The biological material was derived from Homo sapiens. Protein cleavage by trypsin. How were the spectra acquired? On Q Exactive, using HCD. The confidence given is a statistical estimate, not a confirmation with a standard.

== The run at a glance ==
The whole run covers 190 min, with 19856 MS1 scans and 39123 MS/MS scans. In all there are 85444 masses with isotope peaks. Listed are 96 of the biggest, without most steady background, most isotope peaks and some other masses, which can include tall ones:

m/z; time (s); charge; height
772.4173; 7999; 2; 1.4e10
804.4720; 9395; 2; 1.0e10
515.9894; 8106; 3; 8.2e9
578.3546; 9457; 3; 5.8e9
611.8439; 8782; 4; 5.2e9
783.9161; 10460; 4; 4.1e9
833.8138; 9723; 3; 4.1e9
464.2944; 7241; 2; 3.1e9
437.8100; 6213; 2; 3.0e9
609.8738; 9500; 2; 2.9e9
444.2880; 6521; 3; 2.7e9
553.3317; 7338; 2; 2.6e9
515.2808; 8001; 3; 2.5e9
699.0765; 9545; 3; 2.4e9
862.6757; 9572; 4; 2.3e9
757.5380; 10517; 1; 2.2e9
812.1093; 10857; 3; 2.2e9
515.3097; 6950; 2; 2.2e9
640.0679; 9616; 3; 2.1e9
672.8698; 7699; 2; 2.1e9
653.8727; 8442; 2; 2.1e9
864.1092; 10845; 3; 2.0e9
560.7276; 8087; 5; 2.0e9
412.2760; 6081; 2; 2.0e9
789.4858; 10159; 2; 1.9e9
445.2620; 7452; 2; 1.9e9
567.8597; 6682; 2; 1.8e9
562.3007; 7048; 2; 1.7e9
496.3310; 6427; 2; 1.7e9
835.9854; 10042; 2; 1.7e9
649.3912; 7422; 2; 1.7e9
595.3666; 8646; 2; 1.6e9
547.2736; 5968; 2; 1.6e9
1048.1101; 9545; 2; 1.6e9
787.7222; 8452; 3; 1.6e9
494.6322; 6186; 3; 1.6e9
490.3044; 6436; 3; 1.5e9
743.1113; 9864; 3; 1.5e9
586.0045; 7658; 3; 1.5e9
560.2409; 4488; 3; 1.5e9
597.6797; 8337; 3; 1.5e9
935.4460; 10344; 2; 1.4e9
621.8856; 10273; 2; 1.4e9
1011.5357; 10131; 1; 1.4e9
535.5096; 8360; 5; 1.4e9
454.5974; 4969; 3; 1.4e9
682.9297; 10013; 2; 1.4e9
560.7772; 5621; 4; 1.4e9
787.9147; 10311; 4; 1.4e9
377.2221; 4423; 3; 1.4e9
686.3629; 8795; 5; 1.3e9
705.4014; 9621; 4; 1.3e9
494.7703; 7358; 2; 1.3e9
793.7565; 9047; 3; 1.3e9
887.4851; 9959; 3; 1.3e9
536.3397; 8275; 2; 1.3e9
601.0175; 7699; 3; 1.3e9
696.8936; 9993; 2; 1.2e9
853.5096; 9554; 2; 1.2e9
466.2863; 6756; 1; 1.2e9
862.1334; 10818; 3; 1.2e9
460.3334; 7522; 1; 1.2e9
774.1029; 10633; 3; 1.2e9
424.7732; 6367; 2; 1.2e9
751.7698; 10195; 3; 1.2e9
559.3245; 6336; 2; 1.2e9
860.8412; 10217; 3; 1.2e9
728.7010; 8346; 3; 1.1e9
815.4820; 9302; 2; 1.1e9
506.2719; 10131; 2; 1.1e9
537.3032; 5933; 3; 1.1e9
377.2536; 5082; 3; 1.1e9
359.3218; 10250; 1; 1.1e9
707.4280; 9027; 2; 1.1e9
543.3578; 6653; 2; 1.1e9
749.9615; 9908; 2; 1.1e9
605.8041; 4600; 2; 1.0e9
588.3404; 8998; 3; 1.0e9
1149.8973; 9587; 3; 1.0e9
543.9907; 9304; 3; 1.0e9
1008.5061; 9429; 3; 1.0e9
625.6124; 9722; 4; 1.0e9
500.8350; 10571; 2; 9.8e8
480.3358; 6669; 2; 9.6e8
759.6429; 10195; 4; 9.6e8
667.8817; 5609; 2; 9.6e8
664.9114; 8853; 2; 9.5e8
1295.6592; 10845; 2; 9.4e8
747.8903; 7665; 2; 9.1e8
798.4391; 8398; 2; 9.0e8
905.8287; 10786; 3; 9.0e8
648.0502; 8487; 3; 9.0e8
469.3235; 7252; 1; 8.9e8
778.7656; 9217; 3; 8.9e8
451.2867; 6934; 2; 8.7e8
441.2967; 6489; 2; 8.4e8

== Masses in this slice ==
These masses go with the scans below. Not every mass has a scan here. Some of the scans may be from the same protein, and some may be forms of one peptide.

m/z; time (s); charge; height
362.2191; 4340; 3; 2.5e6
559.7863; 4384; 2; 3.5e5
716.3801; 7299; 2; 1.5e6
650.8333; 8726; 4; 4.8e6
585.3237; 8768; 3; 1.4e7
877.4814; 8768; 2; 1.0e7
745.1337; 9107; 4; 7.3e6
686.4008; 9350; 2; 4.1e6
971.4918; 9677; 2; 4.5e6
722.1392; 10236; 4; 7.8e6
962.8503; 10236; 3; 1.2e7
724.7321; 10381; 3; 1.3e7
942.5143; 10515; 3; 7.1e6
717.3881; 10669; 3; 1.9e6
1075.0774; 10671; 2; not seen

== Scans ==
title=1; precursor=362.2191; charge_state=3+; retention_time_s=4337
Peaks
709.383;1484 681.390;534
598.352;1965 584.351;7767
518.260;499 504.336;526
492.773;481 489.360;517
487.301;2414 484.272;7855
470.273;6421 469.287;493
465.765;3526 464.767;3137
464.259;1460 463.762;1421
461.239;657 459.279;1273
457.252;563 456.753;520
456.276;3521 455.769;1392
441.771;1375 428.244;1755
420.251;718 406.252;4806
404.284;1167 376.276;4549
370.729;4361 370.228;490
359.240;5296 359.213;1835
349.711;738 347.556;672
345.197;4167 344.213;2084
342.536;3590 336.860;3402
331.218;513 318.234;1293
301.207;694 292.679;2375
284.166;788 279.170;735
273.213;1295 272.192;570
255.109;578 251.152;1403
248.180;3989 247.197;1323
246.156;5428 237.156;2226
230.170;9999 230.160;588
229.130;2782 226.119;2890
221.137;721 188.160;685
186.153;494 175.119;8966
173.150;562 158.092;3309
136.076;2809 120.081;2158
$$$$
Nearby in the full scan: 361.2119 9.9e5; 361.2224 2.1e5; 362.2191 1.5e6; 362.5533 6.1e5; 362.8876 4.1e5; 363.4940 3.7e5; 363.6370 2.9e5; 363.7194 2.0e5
What it could be:
1. (+229.16)-DRPQIAR (0.99)
Matched peaks:
175.12 y1
246.16 y2
359.24 y3
487.30 y4
584.35 y5
292.68 y5++
370.73 y6++
345.20 b1
251.15 b2++
598.35 b3
420.25 b5++
455.77 b6++
158.09 y1-NH3
229.13 y2-NH3
469.29 y4-H2O
470.27 y4-NH3
284.17 y5-NH3++
484.27 b2-NH3
709.38 b4-NH3
226.12 PQ internal
230.17 whole tag

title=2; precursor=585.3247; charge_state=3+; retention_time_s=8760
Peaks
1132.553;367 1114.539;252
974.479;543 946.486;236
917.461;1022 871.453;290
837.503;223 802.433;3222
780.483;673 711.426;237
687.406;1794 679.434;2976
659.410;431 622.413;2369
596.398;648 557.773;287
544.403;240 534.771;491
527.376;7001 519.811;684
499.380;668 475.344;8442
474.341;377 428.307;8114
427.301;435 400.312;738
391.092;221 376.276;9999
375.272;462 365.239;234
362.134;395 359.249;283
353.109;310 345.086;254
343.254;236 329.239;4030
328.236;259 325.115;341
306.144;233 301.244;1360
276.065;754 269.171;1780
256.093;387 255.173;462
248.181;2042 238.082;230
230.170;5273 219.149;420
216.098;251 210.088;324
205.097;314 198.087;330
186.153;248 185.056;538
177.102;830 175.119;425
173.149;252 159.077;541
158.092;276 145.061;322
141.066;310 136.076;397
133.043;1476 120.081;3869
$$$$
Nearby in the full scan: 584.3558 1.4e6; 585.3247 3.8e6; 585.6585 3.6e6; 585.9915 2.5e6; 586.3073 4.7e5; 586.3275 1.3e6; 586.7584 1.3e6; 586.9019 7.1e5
What it could be:
1. (+229.16)-VVVC(+57.02)DN(+0.98)GTGFVK(+229.16) (0.99)
Matched peaks:
376.28 y1
475.34 y2
622.41 y3
679.43 y4
780.48 y5
837.50 y6
329.24 b1
428.31 b2
527.38 b3
687.41 b4
802.43 b5
917.46 b6
974.48 b7
1132.55 b9
359.25 y1-NH3
1114.54 b9-H2O
301.24 a1
400.31 a2
499.38 a3
659.41 a4
946.49 a7
141.07 GT-H2O internal
159.08 GT internal
177.10 GF-CO internal
198.09 GTG-H2O internal
205.10 GF internal
216.10 GTG internal
276.07 C(+57.02)D internal
306.14 TGF internal
391.09 C(+57.02)DN(+0.98) internal
120.08 imm. F
133.04 imm. C(cam)
230.17 whole tag

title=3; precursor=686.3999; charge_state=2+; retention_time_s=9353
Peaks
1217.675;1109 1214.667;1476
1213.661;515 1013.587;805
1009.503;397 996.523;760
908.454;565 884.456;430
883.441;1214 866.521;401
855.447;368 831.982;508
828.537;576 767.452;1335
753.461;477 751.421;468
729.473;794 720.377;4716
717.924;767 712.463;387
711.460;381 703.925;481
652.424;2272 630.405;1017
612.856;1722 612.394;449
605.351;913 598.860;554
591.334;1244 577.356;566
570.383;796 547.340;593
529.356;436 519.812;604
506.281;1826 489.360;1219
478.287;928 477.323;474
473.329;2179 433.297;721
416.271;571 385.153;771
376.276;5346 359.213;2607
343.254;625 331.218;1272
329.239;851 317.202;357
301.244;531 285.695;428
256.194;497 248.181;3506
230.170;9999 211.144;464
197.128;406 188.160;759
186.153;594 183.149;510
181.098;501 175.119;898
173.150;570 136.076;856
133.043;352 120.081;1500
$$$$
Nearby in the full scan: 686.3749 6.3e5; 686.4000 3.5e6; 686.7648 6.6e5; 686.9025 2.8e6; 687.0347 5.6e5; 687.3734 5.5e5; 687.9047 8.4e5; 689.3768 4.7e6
What it could be:
1. (+229.16)-EFVDYLK(+229.16) (0.99)
Matched peaks:
376.28 y1
489.36 y2
652.42 y3
767.45 y4
866.52 y5
1013.59 y6
359.21 b1
506.28 b2
605.35 b3
720.38 b4
883.44 b5
996.52 b6
331.22 a1
478.29 a2
577.36 a3
855.45 a5
120.08 imm. F
136.08 imm. Y
230.17 whole tag

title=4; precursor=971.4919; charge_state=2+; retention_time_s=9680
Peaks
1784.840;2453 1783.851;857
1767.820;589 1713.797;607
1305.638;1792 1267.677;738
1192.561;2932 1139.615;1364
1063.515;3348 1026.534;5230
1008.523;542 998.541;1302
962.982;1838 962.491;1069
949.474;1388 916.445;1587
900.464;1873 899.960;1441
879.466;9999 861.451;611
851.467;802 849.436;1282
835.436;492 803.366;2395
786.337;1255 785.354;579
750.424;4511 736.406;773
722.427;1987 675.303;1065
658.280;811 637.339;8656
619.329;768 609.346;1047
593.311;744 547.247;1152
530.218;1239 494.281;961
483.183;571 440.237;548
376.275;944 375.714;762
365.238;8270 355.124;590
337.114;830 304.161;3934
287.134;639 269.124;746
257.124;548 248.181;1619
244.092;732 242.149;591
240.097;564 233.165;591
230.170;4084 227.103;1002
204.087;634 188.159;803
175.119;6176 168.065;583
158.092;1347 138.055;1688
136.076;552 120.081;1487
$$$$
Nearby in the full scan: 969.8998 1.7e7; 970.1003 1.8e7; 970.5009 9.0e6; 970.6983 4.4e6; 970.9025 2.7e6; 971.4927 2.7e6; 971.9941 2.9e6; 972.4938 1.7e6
What it could be: no reliable match

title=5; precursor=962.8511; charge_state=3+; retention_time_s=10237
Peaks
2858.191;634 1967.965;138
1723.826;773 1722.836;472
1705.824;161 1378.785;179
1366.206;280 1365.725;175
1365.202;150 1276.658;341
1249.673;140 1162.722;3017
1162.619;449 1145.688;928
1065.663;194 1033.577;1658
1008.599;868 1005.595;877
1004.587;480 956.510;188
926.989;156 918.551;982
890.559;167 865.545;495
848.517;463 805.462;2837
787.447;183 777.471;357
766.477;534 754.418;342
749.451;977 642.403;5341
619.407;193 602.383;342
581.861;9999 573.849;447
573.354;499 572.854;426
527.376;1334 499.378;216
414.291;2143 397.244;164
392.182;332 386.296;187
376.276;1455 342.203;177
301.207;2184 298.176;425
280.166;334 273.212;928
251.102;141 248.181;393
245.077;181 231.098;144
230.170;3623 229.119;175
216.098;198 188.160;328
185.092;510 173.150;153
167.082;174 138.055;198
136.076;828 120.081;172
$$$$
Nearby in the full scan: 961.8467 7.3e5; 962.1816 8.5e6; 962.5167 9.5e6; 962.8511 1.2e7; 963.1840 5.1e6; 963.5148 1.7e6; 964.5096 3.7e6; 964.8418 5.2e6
What it could be:
1. (+229.16)-ALLDYLDENTETDPSLVFSRK(+229.16) via the M+2 peak (0.98)
Matched peaks:
376.28 y1
619.41 y3
766.48 y4
865.55 y5
1065.66 y7
1162.72 y8
581.86 y8++
1378.79 y10
754.42 y11++
301.21 b1
414.29 b2
527.38 b3
642.40 b4
805.46 b5
918.55 b6
1033.58 b7
1162.62 b8
1276.66 b9
1722.84 b13
602.38 y3-NH3
749.45 y4-NH3
848.52 y5-NH3
1145.69 y8-NH3
572.85 y8-H2O++
787.45 b5-H2O
273.21 a1
386.30 a2
499.38 a3
777.47 a5
890.56 a6
956.51 parent-NH3+++
167.08 PS-H2O internal
185.09 PS internal
216.10 NT internal
229.12 LD internal
231.10 TE internal
245.08 DE internal
280.17 PSL-H2O internal
298.18 PSL internal
342.20 LLD internal
392.18 LDY internal
397.24 PSLV internal
120.08 imm. F
136.08 imm. Y
230.17 whole tag
573.35 y8-H2O++ iso1
1723.83 b13 iso1

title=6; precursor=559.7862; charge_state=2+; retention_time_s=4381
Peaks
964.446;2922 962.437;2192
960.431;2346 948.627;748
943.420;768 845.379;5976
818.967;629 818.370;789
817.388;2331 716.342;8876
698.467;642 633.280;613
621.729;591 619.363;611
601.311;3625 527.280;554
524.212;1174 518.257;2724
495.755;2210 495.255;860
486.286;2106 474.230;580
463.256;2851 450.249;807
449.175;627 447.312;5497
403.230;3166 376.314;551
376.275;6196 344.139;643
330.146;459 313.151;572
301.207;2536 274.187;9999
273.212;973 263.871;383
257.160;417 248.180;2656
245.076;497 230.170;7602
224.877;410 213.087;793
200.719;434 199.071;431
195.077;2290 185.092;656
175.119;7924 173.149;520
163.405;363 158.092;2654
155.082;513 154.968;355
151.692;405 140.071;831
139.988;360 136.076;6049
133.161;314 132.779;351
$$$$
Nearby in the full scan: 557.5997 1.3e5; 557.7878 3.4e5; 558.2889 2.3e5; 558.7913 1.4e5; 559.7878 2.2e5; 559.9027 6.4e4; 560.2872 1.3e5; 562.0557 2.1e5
What it could be:
1. (+229.16)-AGQDDEVR (0.99)
Matched peaks:
175.12 y1
274.19 y2
403.23 y3
518.26 y4
633.28 y5
818.37 y7
301.21 b1
486.29 b3
601.31 b4
716.34 b5
845.38 b6
158.09 y1-NH3
257.16 y2-NH3
273.21 a1
817.39 a6
245.08 DE internal
230.17 whole tag

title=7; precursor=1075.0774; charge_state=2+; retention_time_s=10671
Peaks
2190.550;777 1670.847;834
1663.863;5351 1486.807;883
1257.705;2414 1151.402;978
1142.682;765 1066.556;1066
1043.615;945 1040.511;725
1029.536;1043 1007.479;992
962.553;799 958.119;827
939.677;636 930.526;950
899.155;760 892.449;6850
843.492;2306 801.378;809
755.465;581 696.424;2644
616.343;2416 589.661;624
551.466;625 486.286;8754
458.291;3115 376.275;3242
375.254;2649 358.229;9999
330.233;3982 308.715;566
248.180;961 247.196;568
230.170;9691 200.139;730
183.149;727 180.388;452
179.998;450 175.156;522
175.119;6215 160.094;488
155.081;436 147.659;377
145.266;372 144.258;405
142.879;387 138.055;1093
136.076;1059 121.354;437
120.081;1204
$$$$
What it could be:
1. (+229.16)-QQPLFSLVDFEQVVDR (0.99)
Matched peaks:
175.12 y1
616.34 y5
892.45 y7
1007.48 y8
1663.86 y14
358.23 b1
486.29 b2
696.42 b4
843.49 b5
930.53 b6
1043.62 b7
1142.68 b8
1257.71 b9
330.23 a1
458.29 a2
1066.56 parent-NH3++
120.08 imm. F
230.17 whole tag

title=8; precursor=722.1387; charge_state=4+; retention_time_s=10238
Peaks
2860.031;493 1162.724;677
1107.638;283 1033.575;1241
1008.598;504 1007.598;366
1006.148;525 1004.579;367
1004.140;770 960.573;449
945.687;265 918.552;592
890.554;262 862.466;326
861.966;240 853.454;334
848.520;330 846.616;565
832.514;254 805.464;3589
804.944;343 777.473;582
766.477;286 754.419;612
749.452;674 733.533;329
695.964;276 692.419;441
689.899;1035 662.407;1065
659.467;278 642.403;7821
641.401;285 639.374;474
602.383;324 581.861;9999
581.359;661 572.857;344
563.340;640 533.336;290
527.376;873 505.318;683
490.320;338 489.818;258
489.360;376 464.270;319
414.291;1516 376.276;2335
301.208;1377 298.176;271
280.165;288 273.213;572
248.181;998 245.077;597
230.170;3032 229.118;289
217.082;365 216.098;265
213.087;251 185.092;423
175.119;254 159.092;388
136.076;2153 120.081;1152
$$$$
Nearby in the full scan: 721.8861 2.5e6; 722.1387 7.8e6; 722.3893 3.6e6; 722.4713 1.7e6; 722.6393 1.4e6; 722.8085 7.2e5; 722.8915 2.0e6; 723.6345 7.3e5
What it could be:
1. (+229.16)-ALLDYLDENTETDPSLVFSRK(+229.16) via the M+1 peak (0.98)
Matched peaks:
376.28 y1
766.48 y4
489.82 y6++
533.34 y7++
1162.72 y8
581.86 y8++
639.37 y9++
689.90 y10++
754.42 y11++
804.94 y12++
861.97 y13++
301.21 b1
414.29 b2
527.38 b3
642.40 b4
805.46 b5
918.55 b6
1033.58 b7
602.38 y3-NH3
749.45 y4-NH3
848.52 y5-NH3
572.86 y8-H2O++
853.45 y13-NH3++
273.21 a1
777.47 a5
890.55 a6
185.09 PS internal
213.09 DP internal
216.10 NT internal
217.08 TD internal
229.12 LD internal
245.08 DE internal
280.17 PSL-H2O internal
298.18 PSL internal
120.08 imm. F
136.08 imm. Y
230.17 whole tag
490.32 y6++ iso1
862.47 y13++ iso1

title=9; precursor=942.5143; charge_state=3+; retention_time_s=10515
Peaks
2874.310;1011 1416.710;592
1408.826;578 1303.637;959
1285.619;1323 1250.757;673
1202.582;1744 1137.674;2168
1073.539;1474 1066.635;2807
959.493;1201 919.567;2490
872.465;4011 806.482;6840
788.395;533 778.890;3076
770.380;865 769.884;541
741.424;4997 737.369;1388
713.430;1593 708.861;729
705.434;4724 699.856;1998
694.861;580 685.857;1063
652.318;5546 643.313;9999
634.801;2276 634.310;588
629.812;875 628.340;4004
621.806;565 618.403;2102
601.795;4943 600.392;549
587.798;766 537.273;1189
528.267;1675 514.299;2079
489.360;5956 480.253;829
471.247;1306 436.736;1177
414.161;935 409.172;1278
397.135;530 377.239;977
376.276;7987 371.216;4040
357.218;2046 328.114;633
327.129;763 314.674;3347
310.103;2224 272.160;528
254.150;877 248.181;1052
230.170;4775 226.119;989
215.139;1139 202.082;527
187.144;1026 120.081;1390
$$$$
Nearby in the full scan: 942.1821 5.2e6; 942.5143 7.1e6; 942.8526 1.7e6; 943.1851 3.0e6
What it could be:
1. (+229.16)-FHNIMSNETIGTLAFLTSEIK(+229.16) via the M+1 peak (0.99)
Matched peaks:
376.28 y1
489.36 y2
618.40 y3
705.43 y4
806.48 y5
919.57 y6
1066.64 y7
1137.67 y8
1250.76 y9
1408.83 y11
377.24 b1
514.30 b2
628.34 b3
314.67 b3++
741.42 b4
371.22 b4++
872.47 b5
436.74 b5++
959.49 b6
480.25 b6++
1073.54 b7
537.27 b7++
1202.58 b8
601.80 b8++
1303.64 b9
652.32 b9++
1416.71 b10
708.86 b10++
737.37 b11++
600.39 y3-H2O
471.25 b6-H2O++
528.27 b7-H2O++
1285.62 b9-H2O
643.31 b9-H2O++
699.86 b10-H2O++
778.89 b12-H2O++
713.43 a4
187.14 TI-CO internal
202.08 SN internal
215.14 TI internal
254.15 TIG-H2O internal
272.16 TIG internal
120.08 imm. F
230.17 whole tag

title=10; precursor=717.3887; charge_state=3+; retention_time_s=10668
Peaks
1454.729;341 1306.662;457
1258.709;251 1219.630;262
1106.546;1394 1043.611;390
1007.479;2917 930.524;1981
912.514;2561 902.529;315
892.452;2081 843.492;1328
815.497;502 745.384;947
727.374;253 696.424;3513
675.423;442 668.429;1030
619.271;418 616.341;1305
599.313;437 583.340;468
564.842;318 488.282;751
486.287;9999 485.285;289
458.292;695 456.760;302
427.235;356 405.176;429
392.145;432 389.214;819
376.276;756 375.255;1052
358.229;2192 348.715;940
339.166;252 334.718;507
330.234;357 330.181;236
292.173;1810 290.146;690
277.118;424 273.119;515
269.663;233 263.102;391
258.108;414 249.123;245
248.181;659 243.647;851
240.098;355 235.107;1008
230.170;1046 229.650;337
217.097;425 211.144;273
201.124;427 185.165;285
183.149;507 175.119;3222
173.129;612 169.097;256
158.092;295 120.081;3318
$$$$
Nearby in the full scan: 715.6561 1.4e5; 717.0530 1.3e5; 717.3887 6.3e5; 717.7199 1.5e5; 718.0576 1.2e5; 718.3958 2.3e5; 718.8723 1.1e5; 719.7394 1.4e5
What it could be:
1. (+229.16)-QQPLFSLVDFEQVVDR via the M+1 peak (0.99)
Matched peaks:
175.12 y1
290.15 y2
389.21 y3
488.28 y4
616.34 y5
745.38 y6
892.45 y7
1007.48 y8
1106.55 y9
1219.63 y10
1306.66 y11
727.37 y12++
358.23 b1
486.29 b2
583.34 b3
696.42 b4
843.49 b5
930.52 b6
1043.61 b7
158.09 y1-NH3
273.12 y2-NH3
599.31 y5-NH3
912.51 b6-H2O
330.23 a1
458.29 a2
668.43 a4
815.50 a5
902.53 a6
173.13 SL-CO internal
183.15 PL-CO internal
201.12 SL internal
211.14 PL internal
217.10 FS-H2O internal
235.11 FS internal
240.10 EQ-H2O internal
249.12 FE-CO internal
258.11 EQ internal
263.10 DF internal
277.12 FE internal
392.15 DFE internal
405.18 FEQ internal
120.08 imm. F
230.17 whole tag

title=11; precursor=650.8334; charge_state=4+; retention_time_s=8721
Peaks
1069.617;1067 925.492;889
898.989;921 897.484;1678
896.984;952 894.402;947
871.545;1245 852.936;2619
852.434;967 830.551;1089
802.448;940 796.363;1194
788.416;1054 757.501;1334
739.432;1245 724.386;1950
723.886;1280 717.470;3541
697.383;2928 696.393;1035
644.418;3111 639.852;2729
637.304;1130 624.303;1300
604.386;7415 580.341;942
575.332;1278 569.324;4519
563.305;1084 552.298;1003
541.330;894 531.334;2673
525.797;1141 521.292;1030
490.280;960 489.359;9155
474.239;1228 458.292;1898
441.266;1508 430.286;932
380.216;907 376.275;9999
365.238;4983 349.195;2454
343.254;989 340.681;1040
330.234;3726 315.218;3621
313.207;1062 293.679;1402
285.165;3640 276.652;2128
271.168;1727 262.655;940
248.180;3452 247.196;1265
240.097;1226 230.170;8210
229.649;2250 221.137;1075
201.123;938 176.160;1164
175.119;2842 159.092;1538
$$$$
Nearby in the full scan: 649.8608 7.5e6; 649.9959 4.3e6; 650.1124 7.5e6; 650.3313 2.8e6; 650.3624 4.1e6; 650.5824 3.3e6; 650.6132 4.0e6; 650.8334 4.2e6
What it could be:
1. (+229.16)-LSTLLNHNNDTEEEERLWR via the M+2 peak (0.75)
2. (+229.16)-LSTLLNHN(+0.98)NDTEEEERLWR via the M+1 peak (0.05)
3. (+229.16)-LSTLLNHNN(+0.98)DTEEEERLWR via the M+1 peak (0.05)
Matched peaks under the best match:
175.12 y1
380.22 y5++
624.30 y9++
343.25 b1
430.29 b2
531.33 b3
644.42 b4
757.50 b5
871.55 b6
159.09 imm. W
230.17 whole tag

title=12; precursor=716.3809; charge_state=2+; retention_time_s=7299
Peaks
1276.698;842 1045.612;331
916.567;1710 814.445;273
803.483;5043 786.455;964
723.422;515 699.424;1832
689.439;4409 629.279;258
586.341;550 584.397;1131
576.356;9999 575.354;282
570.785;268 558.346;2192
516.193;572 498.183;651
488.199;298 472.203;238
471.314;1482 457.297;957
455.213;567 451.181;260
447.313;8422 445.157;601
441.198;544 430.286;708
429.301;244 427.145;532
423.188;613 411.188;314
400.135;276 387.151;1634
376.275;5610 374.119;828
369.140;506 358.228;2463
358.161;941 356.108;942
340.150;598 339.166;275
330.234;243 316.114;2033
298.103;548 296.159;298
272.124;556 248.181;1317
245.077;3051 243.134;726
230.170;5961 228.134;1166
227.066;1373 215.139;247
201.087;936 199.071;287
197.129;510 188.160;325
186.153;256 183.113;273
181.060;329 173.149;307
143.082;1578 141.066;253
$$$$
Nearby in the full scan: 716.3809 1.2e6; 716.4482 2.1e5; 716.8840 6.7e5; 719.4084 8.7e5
What it could be:
1. AAEDELNIEAK(+229.16) (0.99)
Matched peaks:
376.28 y1
447.31 y2
576.36 y3
689.44 y4
803.48 y5
916.57 y6
1045.61 y7
143.08 b2
272.12 b3
387.15 b4
516.19 b5
629.28 b6
429.30 y2-H2O
430.29 y2-NH3
558.35 y3-H2O
786.46 y5-NH3
369.14 b4-H2O
498.18 b5-H2O
488.20 a5
201.09 AE internal
215.14 EL-CO internal
227.07 ED-H2O internal
228.13 LN internal
243.13 EL internal
245.08 ED internal
298.10 AED-H2O internal
316.11 AED internal
340.15 DEL-H2O internal
356.11 EDE-H2O internal
358.16 DEL internal
374.12 EDE internal
445.16 AEDE internal
472.20 DELN internal
230.17 whole tag

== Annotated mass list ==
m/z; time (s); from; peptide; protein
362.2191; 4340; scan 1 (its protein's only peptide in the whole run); (+229.16)-DRPQIAR; NIPBL (rests on one peptide)
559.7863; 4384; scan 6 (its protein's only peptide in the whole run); (+229.16)-AGQDDEVR; GABPB1 (rests on one peptide)
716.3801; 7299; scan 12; AAEDELNIEAK(+229.16); SPG7
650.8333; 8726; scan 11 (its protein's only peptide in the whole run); (+229.16)-LSTLLNHNNDTEEEERLWR via the M+2 peak (uncertain); NIPBL (rests on one peptide)
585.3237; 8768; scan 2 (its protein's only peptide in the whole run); (+229.16)-VVVC(+57.02)DN(+0.98)GTGFVK(+229.16); ACTR2 (rests on one peptide)
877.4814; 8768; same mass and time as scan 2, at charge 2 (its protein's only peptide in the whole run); (+229.16)-VVVC(+57.02)DN(+0.98)GTGFVK(+229.16); ACTR2 (rests on one peptide)
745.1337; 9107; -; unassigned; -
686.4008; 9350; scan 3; (+229.16)-EFVDYLK(+229.16); SPG7
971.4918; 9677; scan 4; unassigned; -
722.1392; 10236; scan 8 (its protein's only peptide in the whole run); (+229.16)-ALLDYLDENTETDPSLVFSRK(+229.16) via the M+1 peak; NIPBL (rests on one peptide)
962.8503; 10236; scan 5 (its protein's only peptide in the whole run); (+229.16)-ALLDYLDENTETDPSLVFSRK(+229.16) via the M+2 peak; NIPBL (rests on one peptide)
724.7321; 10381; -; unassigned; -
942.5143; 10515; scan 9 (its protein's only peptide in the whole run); (+229.16)-FHNIMSNETIGTLAFLTSEIK(+229.16) via the M+1 peak; UBE4A (rests on one peptide)
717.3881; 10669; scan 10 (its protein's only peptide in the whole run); (+229.16)-QQPLFSLVDFEQVVDR via the M+1 peak; TUBGCP4 (rests on one peptide)
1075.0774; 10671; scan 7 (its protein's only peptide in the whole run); (+229.16)-QQPLFSLVDFEQVVDR; TUBGCP4 (rests on one peptide)

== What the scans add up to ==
- Scans 1, 5, 8 and 11: 3 peptides of Nipped-B-like protein (NIPBL, Q6KC79). These scans cover residues 1279-1297, 1654-1674 and 2720-2726 of its 2804 residues.
- Scans 3 and 12: 2 peptides of Mitochondrial inner membrane m-AAA protease component paraplegin (SPG7, Q9UQ90). These scans cover residues 228-238 and 323-329 of its 795 residues.